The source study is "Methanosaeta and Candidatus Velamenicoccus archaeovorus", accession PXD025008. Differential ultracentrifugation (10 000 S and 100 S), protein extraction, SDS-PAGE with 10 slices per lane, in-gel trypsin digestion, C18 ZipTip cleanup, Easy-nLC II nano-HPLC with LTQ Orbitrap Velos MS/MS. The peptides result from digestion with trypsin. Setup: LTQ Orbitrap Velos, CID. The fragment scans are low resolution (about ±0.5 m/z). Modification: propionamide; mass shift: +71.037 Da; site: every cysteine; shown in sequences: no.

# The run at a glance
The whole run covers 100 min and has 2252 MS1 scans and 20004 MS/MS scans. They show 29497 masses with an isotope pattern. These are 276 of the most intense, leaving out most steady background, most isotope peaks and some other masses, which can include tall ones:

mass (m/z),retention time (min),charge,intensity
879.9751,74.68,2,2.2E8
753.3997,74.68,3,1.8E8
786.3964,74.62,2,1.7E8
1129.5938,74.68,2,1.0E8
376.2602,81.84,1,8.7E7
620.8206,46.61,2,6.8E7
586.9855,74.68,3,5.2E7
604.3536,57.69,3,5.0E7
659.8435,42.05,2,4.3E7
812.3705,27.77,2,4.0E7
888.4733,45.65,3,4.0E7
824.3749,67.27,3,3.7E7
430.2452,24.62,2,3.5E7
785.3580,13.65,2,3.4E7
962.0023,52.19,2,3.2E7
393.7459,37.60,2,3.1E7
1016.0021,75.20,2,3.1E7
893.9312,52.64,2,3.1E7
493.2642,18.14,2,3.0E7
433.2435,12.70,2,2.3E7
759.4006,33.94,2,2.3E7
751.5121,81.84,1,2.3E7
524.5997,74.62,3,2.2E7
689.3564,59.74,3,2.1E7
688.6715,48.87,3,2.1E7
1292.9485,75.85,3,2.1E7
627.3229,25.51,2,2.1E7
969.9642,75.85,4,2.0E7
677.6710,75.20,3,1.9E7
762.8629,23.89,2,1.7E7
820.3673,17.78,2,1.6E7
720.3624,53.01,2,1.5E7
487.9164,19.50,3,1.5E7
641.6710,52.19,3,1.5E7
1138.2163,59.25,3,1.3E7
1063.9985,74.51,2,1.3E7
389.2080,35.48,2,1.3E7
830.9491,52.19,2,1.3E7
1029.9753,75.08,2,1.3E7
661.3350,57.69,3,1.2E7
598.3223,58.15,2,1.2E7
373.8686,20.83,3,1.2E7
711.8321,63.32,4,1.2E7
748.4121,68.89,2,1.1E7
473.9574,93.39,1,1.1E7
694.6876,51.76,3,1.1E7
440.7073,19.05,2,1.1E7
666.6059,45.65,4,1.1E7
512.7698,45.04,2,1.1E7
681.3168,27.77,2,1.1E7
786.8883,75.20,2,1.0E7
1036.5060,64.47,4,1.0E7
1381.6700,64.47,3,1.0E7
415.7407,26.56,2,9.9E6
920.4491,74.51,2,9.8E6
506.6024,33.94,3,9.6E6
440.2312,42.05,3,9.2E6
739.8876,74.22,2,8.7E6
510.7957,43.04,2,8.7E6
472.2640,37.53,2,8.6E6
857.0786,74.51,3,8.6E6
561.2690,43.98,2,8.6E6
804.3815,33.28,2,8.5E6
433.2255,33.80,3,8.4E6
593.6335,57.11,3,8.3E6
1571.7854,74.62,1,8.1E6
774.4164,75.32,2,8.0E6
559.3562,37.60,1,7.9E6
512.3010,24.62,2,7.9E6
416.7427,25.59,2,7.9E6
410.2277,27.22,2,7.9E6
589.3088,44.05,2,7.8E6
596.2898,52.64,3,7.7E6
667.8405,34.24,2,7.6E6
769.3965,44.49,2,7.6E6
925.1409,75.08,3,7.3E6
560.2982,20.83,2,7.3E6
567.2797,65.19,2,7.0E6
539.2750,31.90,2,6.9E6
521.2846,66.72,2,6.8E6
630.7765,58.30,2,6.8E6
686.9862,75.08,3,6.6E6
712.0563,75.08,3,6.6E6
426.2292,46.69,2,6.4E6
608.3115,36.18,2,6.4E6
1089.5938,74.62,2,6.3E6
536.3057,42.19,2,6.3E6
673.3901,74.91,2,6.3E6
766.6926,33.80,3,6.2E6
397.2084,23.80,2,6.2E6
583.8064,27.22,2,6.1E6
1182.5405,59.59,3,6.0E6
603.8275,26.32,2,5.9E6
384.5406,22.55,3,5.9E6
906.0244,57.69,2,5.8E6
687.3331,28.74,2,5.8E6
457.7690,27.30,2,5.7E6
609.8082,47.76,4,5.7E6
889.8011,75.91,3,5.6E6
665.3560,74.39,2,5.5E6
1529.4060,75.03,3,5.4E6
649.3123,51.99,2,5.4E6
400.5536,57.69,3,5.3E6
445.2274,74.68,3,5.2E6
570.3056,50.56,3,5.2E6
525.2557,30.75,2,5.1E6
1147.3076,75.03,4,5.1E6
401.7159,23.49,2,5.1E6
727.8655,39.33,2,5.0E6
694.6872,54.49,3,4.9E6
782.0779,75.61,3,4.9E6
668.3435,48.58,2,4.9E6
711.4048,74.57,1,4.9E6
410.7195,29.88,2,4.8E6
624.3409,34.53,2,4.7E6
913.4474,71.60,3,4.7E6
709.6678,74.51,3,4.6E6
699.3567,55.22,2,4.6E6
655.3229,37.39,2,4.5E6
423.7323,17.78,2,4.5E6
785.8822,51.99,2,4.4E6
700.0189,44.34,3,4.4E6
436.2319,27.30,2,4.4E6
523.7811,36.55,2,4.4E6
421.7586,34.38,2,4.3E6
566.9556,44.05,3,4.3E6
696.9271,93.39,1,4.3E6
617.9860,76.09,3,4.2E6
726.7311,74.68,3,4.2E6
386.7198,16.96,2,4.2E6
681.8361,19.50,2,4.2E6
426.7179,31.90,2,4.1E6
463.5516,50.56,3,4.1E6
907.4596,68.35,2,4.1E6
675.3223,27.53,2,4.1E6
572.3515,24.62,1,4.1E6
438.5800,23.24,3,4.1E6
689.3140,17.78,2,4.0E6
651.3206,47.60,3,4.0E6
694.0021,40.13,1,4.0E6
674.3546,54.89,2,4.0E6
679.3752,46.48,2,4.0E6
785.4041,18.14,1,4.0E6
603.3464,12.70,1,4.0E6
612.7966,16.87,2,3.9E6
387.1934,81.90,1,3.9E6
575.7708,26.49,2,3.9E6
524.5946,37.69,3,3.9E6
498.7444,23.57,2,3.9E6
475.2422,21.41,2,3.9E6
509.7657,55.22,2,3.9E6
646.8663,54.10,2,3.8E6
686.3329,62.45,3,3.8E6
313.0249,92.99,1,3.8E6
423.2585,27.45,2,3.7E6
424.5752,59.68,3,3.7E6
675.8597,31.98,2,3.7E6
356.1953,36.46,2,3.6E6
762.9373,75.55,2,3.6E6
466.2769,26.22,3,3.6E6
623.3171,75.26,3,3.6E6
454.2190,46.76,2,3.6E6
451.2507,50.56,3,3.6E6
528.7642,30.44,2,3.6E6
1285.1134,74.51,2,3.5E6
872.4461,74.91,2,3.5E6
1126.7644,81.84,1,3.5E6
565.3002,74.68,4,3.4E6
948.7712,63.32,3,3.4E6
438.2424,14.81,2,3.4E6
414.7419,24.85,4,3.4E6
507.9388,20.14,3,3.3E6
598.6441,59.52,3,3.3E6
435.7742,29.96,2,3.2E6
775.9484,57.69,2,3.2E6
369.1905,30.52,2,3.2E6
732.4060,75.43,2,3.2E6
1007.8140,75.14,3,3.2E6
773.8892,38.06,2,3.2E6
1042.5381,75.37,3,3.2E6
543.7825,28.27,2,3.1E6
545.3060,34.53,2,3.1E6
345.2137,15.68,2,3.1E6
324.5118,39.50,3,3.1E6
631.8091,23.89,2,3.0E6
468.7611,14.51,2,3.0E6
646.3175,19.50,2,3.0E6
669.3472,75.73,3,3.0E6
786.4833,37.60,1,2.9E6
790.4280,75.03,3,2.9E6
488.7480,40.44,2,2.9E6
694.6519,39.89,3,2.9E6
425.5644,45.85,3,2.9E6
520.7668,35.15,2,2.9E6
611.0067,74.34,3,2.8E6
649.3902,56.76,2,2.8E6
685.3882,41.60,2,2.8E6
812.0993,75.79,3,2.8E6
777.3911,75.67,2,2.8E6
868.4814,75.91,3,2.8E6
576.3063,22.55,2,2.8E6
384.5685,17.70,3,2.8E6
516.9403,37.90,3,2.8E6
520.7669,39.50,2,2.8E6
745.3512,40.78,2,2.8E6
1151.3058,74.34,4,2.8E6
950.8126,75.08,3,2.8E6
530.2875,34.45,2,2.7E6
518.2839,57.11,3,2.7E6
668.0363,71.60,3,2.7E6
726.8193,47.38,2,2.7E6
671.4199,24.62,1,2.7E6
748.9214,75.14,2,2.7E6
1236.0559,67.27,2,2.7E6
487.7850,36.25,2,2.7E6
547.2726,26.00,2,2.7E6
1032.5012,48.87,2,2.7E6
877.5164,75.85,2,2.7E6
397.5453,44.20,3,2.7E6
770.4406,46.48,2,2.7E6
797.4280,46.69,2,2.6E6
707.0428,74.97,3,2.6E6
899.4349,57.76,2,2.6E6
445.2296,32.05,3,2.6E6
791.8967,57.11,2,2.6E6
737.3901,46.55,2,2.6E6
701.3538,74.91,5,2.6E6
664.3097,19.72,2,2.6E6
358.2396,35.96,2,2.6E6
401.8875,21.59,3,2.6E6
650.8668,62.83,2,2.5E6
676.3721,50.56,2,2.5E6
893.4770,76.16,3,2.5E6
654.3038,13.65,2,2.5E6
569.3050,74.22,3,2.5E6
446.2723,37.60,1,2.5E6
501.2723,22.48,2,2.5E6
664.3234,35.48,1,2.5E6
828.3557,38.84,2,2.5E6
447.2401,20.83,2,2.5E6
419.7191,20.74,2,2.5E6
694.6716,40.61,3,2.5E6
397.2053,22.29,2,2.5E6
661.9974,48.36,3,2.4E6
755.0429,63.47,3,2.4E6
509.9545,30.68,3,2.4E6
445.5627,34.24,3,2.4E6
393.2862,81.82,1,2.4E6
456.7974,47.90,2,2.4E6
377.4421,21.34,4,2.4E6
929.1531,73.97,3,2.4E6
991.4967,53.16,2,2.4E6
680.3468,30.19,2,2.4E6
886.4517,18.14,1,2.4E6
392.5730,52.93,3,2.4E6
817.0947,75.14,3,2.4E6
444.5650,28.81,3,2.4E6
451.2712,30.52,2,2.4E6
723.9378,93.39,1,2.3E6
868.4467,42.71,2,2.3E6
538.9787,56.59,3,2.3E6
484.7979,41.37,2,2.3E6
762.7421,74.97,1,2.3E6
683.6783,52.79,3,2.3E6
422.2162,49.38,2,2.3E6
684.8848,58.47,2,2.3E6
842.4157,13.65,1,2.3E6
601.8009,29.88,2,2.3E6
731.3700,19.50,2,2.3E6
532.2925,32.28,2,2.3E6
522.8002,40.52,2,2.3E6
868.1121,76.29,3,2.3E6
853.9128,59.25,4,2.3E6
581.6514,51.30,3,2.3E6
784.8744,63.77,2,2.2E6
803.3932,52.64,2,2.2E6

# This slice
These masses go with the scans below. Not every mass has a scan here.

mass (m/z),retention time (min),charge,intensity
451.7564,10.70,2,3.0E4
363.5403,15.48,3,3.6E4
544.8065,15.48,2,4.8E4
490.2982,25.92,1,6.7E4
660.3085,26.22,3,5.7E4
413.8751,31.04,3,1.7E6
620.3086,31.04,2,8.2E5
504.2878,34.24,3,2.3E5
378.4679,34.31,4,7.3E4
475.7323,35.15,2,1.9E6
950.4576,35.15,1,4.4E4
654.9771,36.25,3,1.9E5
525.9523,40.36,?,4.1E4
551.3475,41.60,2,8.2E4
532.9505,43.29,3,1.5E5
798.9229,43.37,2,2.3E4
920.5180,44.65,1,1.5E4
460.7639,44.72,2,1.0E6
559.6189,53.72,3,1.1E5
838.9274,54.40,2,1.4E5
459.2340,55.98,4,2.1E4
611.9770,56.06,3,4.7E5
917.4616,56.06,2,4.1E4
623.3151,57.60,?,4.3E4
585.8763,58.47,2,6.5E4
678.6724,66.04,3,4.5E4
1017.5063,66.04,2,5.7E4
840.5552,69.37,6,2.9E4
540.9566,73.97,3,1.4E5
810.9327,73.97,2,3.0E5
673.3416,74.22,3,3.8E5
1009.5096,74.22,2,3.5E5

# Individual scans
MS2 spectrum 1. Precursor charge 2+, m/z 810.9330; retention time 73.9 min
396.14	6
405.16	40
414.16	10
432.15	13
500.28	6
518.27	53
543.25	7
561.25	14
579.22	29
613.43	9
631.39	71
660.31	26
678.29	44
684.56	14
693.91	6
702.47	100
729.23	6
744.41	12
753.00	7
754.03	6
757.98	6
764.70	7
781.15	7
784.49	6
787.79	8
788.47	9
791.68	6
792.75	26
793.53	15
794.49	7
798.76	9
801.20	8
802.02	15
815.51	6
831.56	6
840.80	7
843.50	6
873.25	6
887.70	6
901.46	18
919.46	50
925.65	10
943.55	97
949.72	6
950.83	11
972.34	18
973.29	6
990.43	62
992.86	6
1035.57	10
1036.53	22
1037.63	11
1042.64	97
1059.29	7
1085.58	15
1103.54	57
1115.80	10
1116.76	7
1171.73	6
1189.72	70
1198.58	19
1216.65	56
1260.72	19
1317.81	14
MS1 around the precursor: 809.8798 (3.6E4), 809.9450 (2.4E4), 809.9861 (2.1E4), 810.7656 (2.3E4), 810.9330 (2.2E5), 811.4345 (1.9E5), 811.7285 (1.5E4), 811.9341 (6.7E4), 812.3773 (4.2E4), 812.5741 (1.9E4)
Peak assignments: 702.47 [y6], 1042.64 [y9], 943.55 [y8], 631.39 [y5], 1189.72 [y10], 990.43 [b10], 1103.54 [b11], 1216.65 [b12], 518.27 [y4], 919.46 [b9], 678.29 [b7], 405.16 [y3], 579.22 [b6], 660.31 [b7-H2O], 1260.72 [y11], 1198.58 [b12-H2O], 901.46 [b9-H2O], 802.02 [precursor-H2O^2], 1085.58 [b11-H2O], 561.25 [b6-H2O], 1317.81 [b13], 432.15 [b5], 744.41 [y14-H2O^2], 414.16 [b5-H2O], 613.43 [y5-H2O], 1171.73 [y10-H2O], 500.28 [y4-H2O], 693.91 [y13-H2O^2], 815.51 [y7]
Sequences that fit:
- DTGSAFVQIALLTER - very strong

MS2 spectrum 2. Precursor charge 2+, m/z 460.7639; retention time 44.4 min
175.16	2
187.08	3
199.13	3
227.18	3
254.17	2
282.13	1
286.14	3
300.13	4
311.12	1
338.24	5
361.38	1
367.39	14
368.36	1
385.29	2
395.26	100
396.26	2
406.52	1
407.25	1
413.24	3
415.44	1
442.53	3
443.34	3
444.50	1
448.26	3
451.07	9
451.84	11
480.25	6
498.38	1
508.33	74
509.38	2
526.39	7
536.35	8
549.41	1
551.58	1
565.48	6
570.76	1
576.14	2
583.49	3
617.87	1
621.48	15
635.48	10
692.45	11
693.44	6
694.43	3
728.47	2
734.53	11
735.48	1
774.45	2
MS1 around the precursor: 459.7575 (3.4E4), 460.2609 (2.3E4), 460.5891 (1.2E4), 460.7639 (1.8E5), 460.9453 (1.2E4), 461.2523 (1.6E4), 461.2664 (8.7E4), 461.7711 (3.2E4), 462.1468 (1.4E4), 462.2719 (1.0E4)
Peak assignments: 395.26 [y3], 508.33 [y4], 621.48 [y5], 734.53 [y6], 451.84 [precursor-H2O^2], 526.39 [b5], 565.48 [b6-H2O], 338.24 [y2], 300.13 [b3], 413.24 [b4], 583.49 [b6], 187.08 [b2], 728.47 [b7-H2O], 396.26 [y3 M+1], 735.48 [y6 M+1]
Sequences that fit:
- EGILLGYR - very strong

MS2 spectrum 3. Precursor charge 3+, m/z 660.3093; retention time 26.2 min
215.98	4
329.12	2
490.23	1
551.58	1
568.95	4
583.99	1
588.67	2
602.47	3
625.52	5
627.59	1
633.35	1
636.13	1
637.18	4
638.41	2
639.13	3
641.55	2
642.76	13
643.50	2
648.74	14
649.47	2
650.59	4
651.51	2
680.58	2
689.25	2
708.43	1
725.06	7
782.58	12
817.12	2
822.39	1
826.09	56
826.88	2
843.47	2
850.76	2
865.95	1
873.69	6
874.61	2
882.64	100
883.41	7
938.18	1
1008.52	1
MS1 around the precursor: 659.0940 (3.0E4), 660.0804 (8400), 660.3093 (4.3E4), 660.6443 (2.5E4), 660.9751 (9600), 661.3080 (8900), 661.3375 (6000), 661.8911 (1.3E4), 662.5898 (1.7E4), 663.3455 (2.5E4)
Peak assignments: 882.64 [y16^2], 826.09 [y15^2], 782.58 [y14^2], 725.06 [y13^2], 637.18 [y5], 215.98 [b2], 568.95 [y10^2], 329.12 [b3], 689.25 [y12^2]
Sequences that fit:
- SQLSDAQLKGENAM(ox)EEGR - very strong

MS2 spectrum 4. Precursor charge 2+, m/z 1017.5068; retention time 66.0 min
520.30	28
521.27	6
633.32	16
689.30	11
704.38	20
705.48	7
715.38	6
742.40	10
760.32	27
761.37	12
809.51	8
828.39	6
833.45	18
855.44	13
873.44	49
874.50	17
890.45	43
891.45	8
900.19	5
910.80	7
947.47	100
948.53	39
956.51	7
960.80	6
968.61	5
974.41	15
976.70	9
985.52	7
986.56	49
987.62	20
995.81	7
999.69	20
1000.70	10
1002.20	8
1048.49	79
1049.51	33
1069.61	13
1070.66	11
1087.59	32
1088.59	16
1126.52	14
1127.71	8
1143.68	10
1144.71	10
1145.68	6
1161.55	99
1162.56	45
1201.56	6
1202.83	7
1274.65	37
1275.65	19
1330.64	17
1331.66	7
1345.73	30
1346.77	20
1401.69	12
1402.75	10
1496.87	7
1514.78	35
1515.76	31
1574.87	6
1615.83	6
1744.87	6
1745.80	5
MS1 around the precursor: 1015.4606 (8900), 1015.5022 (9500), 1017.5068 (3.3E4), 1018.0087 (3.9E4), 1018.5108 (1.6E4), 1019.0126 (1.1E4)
Peak assignments: 947.47 [y9], 1161.55 [y11], 1048.49 [y10], 873.44 [b8], 986.56 [b9], 1162.56 [y11 M+1], 890.45 [y8], 948.53 [y9 M+1], 1274.65 [y12], 1514.78 [b15], 1049.51 [y10 M+1], 1087.59 [b10], 1515.76 [b15 M+1], 1345.73 [y13], 520.30 [y4], 760.32 [b7], 1346.77 [y13 M+1], 704.38 [y6], 987.62 [b9 M+1], 1275.65 [y12 M+1], 833.45 [y7], 1330.64 [b13], 874.50 [b8 M+1], 1088.59 [b10 M+1], 633.32 [y5], 1126.52 [b11-H2O], 1069.61 [b10-H2O], 855.44 [b8-H2O], 1401.69 [b14], 761.37 [b7 M+1], 689.30 [b6], 1070.66 [b10-H2O M+1], 1144.71 [b11], 742.40 [b7-H2O], 1143.68 [y11-H2O], 1402.75 [b14 M+1], 891.45 [y8 M+1], 1127.71 [b11-H2O M+1], 705.48 [y6 M+1], 1496.87 [b15-H2O], 1331.66 [b13 M+1], 1615.83 [b16], 1744.87 [b17], 1145.68 [b11 M+1], 1201.56 [b12], 521.27 [y4 M+1], 1745.80 [b17 M+1], 968.61 [b9-H2O]
Sequences that fit:
- AM(ox)IEDIAILTGGEAITEDR - very strong

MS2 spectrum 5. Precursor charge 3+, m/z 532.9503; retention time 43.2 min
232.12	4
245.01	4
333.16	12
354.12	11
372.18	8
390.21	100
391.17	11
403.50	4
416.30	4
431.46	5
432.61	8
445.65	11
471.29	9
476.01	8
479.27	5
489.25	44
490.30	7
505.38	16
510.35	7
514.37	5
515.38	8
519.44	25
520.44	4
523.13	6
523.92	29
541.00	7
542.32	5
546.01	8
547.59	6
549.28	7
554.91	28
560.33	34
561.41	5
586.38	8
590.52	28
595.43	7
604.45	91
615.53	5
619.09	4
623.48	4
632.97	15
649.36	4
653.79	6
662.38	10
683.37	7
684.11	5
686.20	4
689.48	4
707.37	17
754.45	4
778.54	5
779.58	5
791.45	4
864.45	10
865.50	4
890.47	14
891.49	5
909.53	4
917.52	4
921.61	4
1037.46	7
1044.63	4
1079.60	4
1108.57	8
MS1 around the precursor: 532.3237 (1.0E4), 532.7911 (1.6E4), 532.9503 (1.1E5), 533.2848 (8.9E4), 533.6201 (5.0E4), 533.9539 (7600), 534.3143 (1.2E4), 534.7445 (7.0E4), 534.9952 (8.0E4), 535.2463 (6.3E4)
Peak assignments: 390.21 [y4], 604.45 [b11^2], 489.25 [y5], 560.33 [y6], 554.91 [b10^2], 519.44 [b9^2], 707.37 [y7], 632.97 [b12^2], 890.47 [b8], 333.16 [y3], 354.12 [y7^2 or b3-NH3], 445.65 [b8^2], 391.17 [y4 M+1], 662.38 [b6], 471.29 [y5-H2O or a5], 546.01 [b10-H2O^2], 372.18 [y4-H2O], 1108.57 [b10], 490.30 [y5 M+1], 1037.46 [b9], 683.37 [b13^2], 891.49 [b8 M+1], 561.41 [y6 M+1], 542.32 [y6-H2O], 917.52 [y9-H2O], 232.12 [y2], 791.45 [b7]
Sequences that fit:
- LKEAGYEVFAVGTGR - very strong

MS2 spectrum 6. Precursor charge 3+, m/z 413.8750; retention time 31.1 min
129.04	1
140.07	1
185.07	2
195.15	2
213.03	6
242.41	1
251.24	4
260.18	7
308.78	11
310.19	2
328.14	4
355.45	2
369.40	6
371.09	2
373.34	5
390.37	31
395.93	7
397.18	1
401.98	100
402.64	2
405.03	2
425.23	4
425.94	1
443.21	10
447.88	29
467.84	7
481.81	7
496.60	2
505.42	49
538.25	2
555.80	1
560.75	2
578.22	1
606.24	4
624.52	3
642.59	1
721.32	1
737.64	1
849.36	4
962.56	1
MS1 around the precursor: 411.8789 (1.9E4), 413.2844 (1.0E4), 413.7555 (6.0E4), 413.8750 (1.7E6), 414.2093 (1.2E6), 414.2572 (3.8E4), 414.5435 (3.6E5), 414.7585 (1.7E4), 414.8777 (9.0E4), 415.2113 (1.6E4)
Peak assignments: 505.42 [y8^2], 390.37 [y6^2], 447.88 [y7^2], 308.78 [y5^2], 443.21 [b4-H2O], 481.81 [b8-H2O^2], 260.18 [y2], 213.03 [b2-H2O], 373.34 [y3], 328.14 [b3-H2O], 849.36 [b7-H2O], 606.24 [b5-H2O], 425.23 [b7-H2O^2], 251.24 [y4^2]
Sequences that fit:
- ETDDYDKIIK - very strong

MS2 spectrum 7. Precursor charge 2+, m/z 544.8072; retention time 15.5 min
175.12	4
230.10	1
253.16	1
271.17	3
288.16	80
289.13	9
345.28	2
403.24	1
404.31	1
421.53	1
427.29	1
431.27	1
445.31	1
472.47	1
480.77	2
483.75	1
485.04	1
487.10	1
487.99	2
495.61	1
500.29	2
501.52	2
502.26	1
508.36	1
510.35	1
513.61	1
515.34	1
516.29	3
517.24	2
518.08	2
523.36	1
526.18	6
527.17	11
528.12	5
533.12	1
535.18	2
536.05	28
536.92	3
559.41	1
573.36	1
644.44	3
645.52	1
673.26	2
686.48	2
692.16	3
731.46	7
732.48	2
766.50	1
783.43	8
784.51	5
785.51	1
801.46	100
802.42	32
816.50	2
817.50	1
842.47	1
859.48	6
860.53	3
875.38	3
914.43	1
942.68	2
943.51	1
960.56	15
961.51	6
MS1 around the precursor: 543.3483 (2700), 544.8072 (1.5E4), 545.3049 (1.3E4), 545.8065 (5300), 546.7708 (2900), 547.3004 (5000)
Peak assignments: 801.46 [b8], 288.16 [y2], 802.42 [b8 M+1], 536.05 [precursor-H2O^2], 960.56 [y9], 783.43 [b8-H2O], 731.46 [y7], 859.48 [y8], 961.51 [y9 M+1], 175.12 [y1], 516.29 [y4], 271.17 [y2-NH3], 860.53 [y8 M+1], 644.44 [y6], 732.48 [y7 M+1], 645.52 [y6 M+1]
Sequences that fit:
- KTQSGAIDIR - very strong

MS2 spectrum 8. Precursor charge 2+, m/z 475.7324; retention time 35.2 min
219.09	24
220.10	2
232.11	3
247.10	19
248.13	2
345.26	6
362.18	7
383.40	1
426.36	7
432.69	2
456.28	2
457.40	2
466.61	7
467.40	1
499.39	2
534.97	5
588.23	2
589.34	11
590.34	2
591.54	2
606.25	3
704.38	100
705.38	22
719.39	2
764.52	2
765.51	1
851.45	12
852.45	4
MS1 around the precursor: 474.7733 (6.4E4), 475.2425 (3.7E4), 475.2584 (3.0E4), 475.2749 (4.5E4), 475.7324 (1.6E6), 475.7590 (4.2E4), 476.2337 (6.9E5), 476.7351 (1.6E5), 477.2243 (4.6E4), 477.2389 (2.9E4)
Peak assignments: 704.38 [y6], 219.09 [a2], 705.38 [y6 M+1], 247.10 [b2], 851.45 [y7], 589.34 [y5], 362.18 [b3], 426.36 [y7^2], 345.26 [y3], 852.45 [y7 M+1], 232.11 [y2], 606.25 [b5], 719.39 [b6], 590.34 [y5 M+1], 457.40 [y4-NH3], 456.28 [y4-H2O], 588.23 [b5-H2O]
Sequences that fit:
- VFDDELGR - very strong

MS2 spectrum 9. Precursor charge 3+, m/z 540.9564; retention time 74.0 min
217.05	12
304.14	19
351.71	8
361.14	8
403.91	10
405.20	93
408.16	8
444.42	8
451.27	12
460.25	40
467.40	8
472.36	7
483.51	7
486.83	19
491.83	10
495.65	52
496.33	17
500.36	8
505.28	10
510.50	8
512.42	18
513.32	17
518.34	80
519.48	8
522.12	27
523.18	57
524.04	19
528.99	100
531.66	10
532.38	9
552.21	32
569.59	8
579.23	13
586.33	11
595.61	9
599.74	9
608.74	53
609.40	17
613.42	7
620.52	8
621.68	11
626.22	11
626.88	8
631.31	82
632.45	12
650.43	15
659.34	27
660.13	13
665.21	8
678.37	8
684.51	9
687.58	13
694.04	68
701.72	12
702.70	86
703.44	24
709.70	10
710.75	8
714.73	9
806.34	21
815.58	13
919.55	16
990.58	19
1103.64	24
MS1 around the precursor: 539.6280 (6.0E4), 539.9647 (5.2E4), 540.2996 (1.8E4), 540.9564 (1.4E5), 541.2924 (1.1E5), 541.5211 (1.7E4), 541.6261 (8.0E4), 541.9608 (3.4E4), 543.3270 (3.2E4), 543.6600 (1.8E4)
The same neutral mass as scan 1, in a different charge state and at about the same time. The peaks in common include scan 1's b6, b7, b9, b10, b11, y3, y4 and y7.
Peak assignments: 405.20 [y3], 702.70 [y6 or y13^2], 631.31 [y5 or y11^2], 518.34 [y4], 694.04 [y13-H2O^2], 608.74 [b12^2], 495.65 [b10^2], 460.25 [b9^2], 552.21 [b11^2], 522.12 [y9^2], 659.34 [b13^2], 1103.64 [b11], 806.34 [b8], 304.14 [y2], 990.58 [b10], 486.83 [b10-H2O^2], 919.55 [b9], 579.23 [b6], 815.58 [y7], 217.05 [b2], 451.27 [b9-H2O^2], 403.91 [b8^2], 684.51 [y6-H2O], 595.61 [y10^2], 678.37 [b7], 408.16 [y7^2], 351.71 [y6^2], 361.14 [b4], 500.36 [y4-H2O], 519.48 [y4 M+1], 613.42 [y5-H2O], 472.36 [y8^2]
Sequences that fit:
- DTGSAFVQIALLTER - very strong

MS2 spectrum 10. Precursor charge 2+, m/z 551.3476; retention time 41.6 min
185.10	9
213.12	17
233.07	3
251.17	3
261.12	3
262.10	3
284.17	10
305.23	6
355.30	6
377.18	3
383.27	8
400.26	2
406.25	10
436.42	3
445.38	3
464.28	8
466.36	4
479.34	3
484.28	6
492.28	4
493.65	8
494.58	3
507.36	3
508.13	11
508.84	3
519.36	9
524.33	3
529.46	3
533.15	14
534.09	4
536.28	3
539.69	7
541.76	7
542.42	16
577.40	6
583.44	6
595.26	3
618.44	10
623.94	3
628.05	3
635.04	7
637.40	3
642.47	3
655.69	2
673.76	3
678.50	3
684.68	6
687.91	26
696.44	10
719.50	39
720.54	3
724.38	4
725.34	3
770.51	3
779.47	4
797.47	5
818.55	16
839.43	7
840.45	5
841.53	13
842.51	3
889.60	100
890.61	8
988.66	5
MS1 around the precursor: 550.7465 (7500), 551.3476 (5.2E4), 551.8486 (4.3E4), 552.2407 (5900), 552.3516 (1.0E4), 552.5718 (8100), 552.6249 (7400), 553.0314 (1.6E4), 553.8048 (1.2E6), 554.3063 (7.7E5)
Peak assignments: 889.60 [y9], 719.50 [y7], 213.12 [b2], 818.55 [y8], 542.42 [precursor-H2O^2], 696.44 [b7], 406.25 [y4], 618.44 [y6], 284.17 [b3], 519.36 [y5], 185.10 [a2], 383.27 [b4], 890.61 [y9 M+1], 355.30 [a4], 583.44 [b6], 484.28 [b5], 305.23 [y3], 988.66 [y10], 797.47 [b8], 779.47 [b8-H2O], 466.36 [b5-H2O], 720.54 [y7 M+1], 678.50 [b7-H2O]
Sequences that fit:
- IVAVTVLTSAK - very strong

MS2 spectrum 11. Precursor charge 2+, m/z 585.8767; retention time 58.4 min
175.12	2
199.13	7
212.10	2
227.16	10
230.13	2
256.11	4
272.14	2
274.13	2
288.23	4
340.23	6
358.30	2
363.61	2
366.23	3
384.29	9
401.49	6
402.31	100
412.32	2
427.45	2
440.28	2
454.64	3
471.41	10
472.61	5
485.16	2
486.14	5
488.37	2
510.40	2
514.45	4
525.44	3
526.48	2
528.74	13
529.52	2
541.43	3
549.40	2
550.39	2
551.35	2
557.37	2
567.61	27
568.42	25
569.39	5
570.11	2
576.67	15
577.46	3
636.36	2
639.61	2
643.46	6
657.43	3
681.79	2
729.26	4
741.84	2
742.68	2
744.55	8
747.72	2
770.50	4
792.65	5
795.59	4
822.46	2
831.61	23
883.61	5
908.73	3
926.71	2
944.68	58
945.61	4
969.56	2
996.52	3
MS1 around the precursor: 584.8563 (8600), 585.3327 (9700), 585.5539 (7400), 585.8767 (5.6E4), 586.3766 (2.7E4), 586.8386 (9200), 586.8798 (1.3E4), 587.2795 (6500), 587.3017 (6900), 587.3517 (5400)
Peak assignments: 944.68 [y8], 831.61 [y7], 576.67 [precursor-H2O^2], 227.16 [b2], 384.29 [y3-NH3], 744.55 [y6], 643.46 [y5], 340.23 [b3], 401.49 [y3], 883.61 [b8], 770.50 [b7], 514.45 [y4], 945.61 [y8 M+1], 288.23 [y2], 657.43 [b6], 926.71 [y8-H2O], 510.40 [b5-H2O], 427.45 [b4]
Sequences that fit:
- IILSTELIIR - very strong

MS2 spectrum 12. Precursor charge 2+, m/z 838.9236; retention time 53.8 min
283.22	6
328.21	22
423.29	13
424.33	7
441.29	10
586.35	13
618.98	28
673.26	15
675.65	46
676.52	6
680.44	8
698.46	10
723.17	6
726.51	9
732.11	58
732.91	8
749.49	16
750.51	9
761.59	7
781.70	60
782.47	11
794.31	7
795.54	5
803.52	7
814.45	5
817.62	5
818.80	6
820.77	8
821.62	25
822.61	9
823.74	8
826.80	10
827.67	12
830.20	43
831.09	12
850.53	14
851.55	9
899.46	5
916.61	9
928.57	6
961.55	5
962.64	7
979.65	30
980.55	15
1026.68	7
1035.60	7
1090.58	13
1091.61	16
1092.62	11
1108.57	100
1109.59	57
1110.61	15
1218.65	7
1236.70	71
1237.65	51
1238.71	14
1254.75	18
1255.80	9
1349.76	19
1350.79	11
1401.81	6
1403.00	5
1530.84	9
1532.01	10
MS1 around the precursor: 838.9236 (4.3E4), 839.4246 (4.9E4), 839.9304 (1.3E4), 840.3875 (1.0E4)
Peak assignments: 1108.57 [y8], 1236.70 [y9], 781.70 [y12^2], 732.11 [y11^2], 1109.59 [y8 M+1], 1237.65 [y9 M+1], 675.65 [y10^2], 830.20 [precursor-H2O^2], 979.65 [y7], 618.98 [y9^2 or b10-H2O^2], 328.21 [b3], 1349.76 [y10], 1254.75 [b10], 749.49 [y5], 1091.61 [b9], 980.55 [y7 M+1], 850.53 [y6], 586.35 [y4], 1090.58 [y8-H2O], 423.29 [y3], 827.67 [b7], 1092.62 [b9 M+1], 1350.79 [y10 M+1], 441.29 [b4], 698.46 [b6], 1532.01 [b12 M+1], 1255.80 [b10 M+1], 851.55 [y6 M+1], 750.51 [y5 M+1], 1530.84 [b12], 680.44 [b6-H2O], 962.64 [y7-NH3], 1218.65 [y9-H2O], 928.57 [b8], 1401.81 [b11], 723.17 [y11-H2O^2], 961.55 [y7-H2O], 1403.00 [b11 M+1]
Sequences that fit:
- DVLLKEETYYFEK - very strong

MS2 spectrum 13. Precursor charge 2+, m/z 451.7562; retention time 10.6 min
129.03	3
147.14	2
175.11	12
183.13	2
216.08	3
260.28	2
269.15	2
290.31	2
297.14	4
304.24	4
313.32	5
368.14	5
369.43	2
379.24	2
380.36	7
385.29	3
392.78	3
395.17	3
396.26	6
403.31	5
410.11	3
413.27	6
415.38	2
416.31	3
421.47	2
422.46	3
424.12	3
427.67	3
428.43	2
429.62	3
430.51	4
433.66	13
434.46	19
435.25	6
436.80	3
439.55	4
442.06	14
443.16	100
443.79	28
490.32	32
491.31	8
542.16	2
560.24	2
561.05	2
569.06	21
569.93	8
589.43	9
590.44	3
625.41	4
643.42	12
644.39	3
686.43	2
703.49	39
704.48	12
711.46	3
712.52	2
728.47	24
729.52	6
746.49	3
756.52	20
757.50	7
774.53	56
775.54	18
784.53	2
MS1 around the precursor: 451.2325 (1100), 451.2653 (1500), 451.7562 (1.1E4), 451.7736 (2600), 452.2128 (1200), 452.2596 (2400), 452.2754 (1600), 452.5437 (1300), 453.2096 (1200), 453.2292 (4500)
Peak assignments: 443.16 [precursor-H2O^2], 774.53 [y7], 703.49 [y6], 490.32 [y4], 728.47 [b7], 756.52 [y7-H2O], 775.54 [y7 M+1], 175.11 [y1], 704.48 [y6 M+1], 589.43 [y5], 491.31 [y4 M+1], 413.27 [b4], 729.52 [b7 M+1], 396.26 [b4-NH3], 403.31 [y3], 297.14 [b3-NH3], 590.44 [y5 M+1], 711.46 [b7-NH3], 686.43 [y6-NH3], 183.13 [b2-NH3], 290.31 [y2]
Sequences that fit:
- KANVSLDR - very strong

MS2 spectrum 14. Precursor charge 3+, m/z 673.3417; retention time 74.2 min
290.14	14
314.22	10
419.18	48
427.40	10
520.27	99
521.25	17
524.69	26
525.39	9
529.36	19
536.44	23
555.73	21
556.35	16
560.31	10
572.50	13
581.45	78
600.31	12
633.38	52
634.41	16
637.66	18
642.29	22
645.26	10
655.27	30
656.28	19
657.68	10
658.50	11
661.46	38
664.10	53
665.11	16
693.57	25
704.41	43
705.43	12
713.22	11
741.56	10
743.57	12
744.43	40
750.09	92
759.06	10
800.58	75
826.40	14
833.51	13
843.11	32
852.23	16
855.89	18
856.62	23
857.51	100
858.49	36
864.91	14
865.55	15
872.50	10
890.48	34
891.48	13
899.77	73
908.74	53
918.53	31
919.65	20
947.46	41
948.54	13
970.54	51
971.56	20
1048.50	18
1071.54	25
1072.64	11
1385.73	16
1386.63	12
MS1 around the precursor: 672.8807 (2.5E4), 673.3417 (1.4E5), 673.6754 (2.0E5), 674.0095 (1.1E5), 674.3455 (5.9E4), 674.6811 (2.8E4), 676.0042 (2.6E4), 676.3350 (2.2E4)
Relative to scan 4, the neutral mass is about 16.00 Da lighter. Recurring here: scan 4's y4, y5, y6, y7, y8, y9 and y10. Moved by the same mass: that scan's b7 to 744.43, b8 to 857.51, b9 to 970.54, b10 to 1071.54, b14 to 1385.73.
Peak assignments: 857.51 [b8], 520.27 [y4], 750.09 [b15^2], 581.45 [y11^2], 800.58 [b16^2], 908.74 [y17^2], 633.38 [y5], 970.54 [b9], 419.18 [y3], 704.41 [y6], 947.46 [y9], 744.43 [b7], 858.49 [b8 M+1], 890.48 [y8], 655.27 [b6-H2O], 524.69 [y10^2], 1071.54 [b10], 693.57 [b14^2], 536.44 [b10^2], 971.56 [b9 M+1], 1048.50 [y10], 521.25 [y4 M+1], 852.23 [y16^2], 634.41 [y5 M+1], 1385.73 [b14], 864.91 [b17^2], 290.14 [y2], 833.51 [y7], 948.54 [y9 M+1], 572.50 [y11-H2O^2], 891.48 [y8 M+1], 705.43 [y6 M+1], 1386.63 [b14 M+1], 1072.64 [b10 M+1], 872.50 [y8-H2O], 560.31 [b5]
Sequences that fit:
- AMIEDIAILTGGEAITEDR - very strong

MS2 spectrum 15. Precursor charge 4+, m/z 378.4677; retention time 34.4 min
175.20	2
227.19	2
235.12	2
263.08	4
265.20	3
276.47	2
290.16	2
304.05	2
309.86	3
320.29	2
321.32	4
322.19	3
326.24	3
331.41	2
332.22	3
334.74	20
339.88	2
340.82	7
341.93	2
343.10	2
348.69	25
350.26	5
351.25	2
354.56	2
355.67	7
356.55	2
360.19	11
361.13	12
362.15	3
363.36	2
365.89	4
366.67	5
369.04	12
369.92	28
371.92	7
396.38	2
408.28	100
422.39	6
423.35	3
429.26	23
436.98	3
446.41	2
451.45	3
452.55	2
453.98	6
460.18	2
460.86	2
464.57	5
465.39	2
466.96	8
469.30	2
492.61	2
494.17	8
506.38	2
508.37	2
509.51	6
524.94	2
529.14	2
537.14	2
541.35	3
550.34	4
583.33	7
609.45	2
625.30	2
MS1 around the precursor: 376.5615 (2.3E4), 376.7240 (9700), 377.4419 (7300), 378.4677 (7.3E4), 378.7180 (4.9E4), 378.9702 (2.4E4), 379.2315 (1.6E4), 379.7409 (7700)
Peak assignments: 408.28 [y7^2], 348.69 [b6^2], 583.33 [b5], 550.34 [y4]
Sequences that fit:
- KLINNIAHGEVFR - strong

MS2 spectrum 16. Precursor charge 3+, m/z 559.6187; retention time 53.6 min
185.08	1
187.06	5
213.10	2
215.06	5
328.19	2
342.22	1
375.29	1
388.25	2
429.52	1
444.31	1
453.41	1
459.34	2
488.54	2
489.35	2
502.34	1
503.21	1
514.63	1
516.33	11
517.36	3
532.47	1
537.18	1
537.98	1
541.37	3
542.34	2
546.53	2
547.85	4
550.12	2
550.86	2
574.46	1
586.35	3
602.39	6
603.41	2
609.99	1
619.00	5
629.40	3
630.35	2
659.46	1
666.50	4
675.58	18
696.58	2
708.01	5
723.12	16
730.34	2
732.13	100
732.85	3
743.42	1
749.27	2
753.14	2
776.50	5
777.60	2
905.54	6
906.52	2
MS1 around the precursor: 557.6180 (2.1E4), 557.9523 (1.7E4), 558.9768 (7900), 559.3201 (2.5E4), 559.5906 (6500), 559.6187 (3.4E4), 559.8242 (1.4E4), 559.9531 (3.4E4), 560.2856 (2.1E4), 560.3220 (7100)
Same neutral mass as scan 12, in a different charge state and at about the same time. The peaks in common include that scan's b3, y4, y10^2 and y11^2.
Peak assignments: 732.13 [y11^2], 675.58 [y10^2], 723.12 [y11-H2O^2], 215.06 [b2], 187.06 [a2], 666.50 [y10-H2O^2], 586.35 [y4], 541.37 [a5], 328.19 [b3]
Sequences that fit:
- DVLLKEETYYFEK - strong

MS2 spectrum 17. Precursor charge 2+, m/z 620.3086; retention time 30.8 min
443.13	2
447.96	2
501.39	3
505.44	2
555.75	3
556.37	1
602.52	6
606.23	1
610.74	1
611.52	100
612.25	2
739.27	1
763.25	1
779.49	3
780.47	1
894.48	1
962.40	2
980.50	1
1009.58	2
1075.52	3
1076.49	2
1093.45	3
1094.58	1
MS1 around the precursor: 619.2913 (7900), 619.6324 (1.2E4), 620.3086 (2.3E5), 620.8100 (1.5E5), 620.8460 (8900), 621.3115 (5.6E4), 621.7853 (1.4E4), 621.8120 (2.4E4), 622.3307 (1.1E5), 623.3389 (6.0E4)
Peak assignments: 611.52 [precursor-H2O^2], 501.39 [y4], 1075.52 [b9-H2O], 1093.45 [b9], 779.49 [y6], 555.75 [y9^2], 447.96 [y7^2], 505.44 [y8^2], 962.40 [b8-H2O], 443.13 [b4-H2O], 780.47 [y6 M+1], 1094.58 [b9 M+1], 606.23 [b5-H2O], 739.27 [b6]
Sequences that fit:
- ETDDYDKIIK - very strong

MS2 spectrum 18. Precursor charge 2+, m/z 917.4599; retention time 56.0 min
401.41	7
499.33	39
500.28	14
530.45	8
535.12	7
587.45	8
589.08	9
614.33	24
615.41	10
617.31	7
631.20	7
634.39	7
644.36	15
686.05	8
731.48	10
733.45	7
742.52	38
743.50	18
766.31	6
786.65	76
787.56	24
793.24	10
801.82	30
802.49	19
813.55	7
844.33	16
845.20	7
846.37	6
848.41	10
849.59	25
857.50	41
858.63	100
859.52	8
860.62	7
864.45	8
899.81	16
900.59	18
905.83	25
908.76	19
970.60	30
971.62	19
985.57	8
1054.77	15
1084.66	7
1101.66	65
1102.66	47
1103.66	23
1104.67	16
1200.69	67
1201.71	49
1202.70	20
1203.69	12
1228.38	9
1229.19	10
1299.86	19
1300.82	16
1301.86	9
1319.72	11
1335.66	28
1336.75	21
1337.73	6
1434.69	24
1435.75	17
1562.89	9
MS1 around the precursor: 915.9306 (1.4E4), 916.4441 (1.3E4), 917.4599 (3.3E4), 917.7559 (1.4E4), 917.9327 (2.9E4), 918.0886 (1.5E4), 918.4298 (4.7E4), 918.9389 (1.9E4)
Peak assignments: 786.65 [y14^2], 1200.69 [y10], 1101.66 [y9], 1201.71 [y10 M+1], 1102.66 [y9 M+1], 857.50 [y7], 499.33 [y4], 742.52 [y6], 970.60 [y8], 1335.66 [b12], 614.33 [y5], 1336.75 [b12 M+1], 971.62 [y8 M+1], 1299.86 [y11], 908.76 [precursor-H2O^2], 743.50 [y6 M+1], 1300.82 [y11 M+1], 500.28 [y4 M+1], 615.41 [y5 M+1], 1562.89 [b14], 864.45 [b8], 686.05 [y12^2], 634.39 [b6], 733.45 [b7], 617.31 [b6-NH3], 535.12 [b5], 1084.66 [y9-NH3]
Sequences that fit:
- FDSNAVVMIDKDLNPR - very strong

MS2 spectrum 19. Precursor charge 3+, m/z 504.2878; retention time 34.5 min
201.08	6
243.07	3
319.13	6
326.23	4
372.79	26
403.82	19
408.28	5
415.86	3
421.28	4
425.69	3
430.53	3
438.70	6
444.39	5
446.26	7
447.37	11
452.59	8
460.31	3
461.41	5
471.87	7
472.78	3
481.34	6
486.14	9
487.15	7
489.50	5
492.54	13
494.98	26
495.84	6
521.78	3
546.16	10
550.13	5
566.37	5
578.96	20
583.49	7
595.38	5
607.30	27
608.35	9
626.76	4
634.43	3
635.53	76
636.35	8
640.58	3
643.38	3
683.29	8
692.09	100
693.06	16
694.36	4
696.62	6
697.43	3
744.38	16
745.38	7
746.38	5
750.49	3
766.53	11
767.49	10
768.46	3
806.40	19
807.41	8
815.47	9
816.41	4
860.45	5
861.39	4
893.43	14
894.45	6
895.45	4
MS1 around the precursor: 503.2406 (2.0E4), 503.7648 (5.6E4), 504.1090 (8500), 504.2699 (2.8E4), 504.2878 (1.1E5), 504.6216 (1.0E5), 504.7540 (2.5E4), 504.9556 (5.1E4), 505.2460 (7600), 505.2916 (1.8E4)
Peak assignments: 692.09 [y12^2], 635.53 [y11^2], 607.30 [y5], 372.79 [y6^2], 578.96 [y10^2], 744.38 [y6], 546.16 [b10^2], 815.47 [y7], 608.35 [y5 M+1], 745.38 [y6 M+1], 583.49 [b5], 481.34 [b9^2], 566.37 [b5-NH3], 408.28 [y7^2], 595.38 [b11^2], 816.41 [y7 M+1], 421.28 [y3], 521.78 [y9^2]
Sequences that fit:
- KLINNIAHGEVFR - very strong

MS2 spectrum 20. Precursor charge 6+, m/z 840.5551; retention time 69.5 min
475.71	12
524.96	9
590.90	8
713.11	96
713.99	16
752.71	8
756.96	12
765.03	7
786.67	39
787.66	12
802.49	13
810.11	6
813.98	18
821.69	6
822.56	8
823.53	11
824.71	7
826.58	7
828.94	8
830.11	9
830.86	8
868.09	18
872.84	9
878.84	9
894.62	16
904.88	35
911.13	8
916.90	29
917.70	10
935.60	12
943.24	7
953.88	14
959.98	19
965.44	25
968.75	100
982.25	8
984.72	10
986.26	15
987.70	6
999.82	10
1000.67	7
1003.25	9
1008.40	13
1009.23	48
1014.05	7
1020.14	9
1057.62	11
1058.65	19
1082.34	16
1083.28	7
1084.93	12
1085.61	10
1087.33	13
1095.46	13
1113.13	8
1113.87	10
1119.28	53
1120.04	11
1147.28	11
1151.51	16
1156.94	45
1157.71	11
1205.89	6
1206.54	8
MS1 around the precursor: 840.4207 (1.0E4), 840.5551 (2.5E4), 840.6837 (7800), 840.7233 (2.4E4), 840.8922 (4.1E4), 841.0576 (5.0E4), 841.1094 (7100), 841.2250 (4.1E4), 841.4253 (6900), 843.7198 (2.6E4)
Peak assignments: none
Sequences that fit: no confident match

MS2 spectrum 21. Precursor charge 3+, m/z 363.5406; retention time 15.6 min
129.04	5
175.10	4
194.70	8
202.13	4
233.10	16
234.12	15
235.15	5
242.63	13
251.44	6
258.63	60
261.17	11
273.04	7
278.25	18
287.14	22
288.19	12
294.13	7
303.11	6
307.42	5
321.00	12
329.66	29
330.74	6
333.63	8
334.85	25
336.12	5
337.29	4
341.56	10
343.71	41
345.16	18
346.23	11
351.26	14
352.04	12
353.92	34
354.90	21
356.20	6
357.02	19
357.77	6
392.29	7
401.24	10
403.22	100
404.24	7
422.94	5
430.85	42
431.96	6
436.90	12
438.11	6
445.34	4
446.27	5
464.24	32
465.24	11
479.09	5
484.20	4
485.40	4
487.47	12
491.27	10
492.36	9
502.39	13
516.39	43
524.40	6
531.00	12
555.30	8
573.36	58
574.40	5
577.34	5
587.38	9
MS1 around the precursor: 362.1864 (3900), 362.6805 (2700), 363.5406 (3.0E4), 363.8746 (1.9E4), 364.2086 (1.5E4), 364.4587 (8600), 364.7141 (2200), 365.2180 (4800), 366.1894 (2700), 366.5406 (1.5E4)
Peak assignments: 403.22 [y3], 258.63 [y4^2], 573.36 [b6], 516.39 [y4], 343.71 [b7^2], 287.14 [b6^2], 502.39 [b5], 401.24 [b8^2], 587.38 [y5], 404.24 [y3 M+1], 574.40 [b6 M+1], 445.34 [b4], 175.10 [y1]
Sequences that fit:
- KTQSGAIDIR - very strong

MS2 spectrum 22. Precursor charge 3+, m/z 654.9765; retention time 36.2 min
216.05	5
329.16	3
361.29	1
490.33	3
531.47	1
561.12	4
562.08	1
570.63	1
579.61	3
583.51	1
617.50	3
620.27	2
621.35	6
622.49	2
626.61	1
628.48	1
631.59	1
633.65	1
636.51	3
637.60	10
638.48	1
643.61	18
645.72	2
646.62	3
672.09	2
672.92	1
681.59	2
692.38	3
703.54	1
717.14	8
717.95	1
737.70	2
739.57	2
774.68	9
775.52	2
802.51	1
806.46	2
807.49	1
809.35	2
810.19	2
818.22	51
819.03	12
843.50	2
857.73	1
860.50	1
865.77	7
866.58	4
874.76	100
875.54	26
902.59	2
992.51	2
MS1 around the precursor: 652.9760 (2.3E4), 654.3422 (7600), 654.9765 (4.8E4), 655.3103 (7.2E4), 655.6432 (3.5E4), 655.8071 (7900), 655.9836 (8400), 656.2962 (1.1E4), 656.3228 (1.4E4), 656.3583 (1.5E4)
Against scan 3, this peptide measures about 16.00 Da lighter. Recurring here: that scan's b2 and b3. Shifted by that mass, divided by the ion's charge: that scan's y5 to 621.35, y10^2 to 561.12, y13^2 to 717.14, y14^2 to 774.68, y15^2 to 818.22.
Peak assignments: 874.76 [y16^2], 818.22 [y15^2], 774.68 [y14^2], 717.14 [y13^2], 621.35 [y5], 216.05 [b2], 561.12 [y10^2], 617.50 [y11^2], 636.51 [b12^2], 329.16 [b3], 579.61 [b11^2], 692.38 [y6], 490.33 [y4], 622.49 [y5 M+1], 672.09 [b13^2], 806.46 [y7], 992.51 [y9], 807.49 [y7 M+1]
Sequences that fit:
- SQLSDAQLKGENAMEEGR - very strong

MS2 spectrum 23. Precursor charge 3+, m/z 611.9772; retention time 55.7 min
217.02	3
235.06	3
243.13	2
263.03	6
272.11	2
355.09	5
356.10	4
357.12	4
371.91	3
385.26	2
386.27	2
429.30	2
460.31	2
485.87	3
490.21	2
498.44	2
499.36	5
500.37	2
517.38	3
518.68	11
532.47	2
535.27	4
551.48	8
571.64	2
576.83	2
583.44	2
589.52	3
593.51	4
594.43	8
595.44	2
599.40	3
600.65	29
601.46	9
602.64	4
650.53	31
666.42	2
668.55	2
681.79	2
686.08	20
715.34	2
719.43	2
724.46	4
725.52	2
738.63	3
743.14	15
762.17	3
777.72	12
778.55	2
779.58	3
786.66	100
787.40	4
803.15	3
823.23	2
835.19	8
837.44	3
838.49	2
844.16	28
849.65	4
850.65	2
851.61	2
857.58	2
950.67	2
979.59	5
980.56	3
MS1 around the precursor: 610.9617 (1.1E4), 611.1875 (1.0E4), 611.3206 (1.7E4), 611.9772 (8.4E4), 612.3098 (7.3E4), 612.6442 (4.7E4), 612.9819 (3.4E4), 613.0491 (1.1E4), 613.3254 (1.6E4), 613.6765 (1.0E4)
The same neutral mass as scan 18, in a different charge state and at about the same time. The peaks in common include that scan's b5, y4, y12^2 and y14^2.
Peak assignments: 786.66 [y14^2], 650.53 [y11^2], 600.65 [y10^2], 844.16 [y15^2], 686.08 [y12^2], 743.14 [y13^2], 777.72 [y14-H2O^2], 518.68 [y14-H2O^3], 551.48 [y9^2], 263.03 [b2], 499.36 [y4], 724.46 [y6-H2O], 535.27 [b5], 235.06 [a2], 485.87 [y8^2], 725.52 [y6-H2O M+1], 500.37 [y4 M+1]
Sequences that fit:
- FDSNAVVMIDKDLNPR - very strong

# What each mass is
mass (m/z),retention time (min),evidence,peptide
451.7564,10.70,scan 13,KANVSLDR
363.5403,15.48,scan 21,KTQSGAIDIR
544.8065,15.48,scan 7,KTQSGAIDIR
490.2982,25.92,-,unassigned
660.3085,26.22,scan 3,SQLSDAQLKGENAM(ox)EEGR
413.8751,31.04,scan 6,ETDDYDKIIK
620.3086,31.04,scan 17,ETDDYDKIIK
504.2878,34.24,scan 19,KLINNIAHGEVFR
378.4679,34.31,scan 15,KLINNIAHGEVFR
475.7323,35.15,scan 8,VFDDELGR
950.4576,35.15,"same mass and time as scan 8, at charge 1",VFDDELGR
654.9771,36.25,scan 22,SQLSDAQLKGENAMEEGR
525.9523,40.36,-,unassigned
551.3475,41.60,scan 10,IVAVTVLTSAK
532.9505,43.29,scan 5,LKEAGYEVFAVGTGR
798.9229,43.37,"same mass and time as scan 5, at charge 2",LKEAGYEVFAVGTGR
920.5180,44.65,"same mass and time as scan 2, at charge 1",EGILLGYR
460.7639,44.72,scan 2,EGILLGYR
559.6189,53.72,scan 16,DVLLKEETYYFEK
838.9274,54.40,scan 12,DVLLKEETYYFEK
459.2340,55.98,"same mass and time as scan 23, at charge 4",FDSNAVVMIDKDLNPR
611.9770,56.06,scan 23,FDSNAVVMIDKDLNPR
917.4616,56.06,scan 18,FDSNAVVMIDKDLNPR
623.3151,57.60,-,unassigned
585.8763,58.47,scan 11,IILSTELIIR
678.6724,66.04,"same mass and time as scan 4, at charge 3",AM(ox)IEDIAILTGGEAITEDR
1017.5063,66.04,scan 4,AM(ox)IEDIAILTGGEAITEDR
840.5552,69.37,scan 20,unassigned
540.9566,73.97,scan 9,DTGSAFVQIALLTER
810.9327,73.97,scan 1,DTGSAFVQIALLTER
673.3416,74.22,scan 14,AMIEDIAILTGGEAITEDR
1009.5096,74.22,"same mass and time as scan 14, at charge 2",AMIEDIAILTGGEAITEDR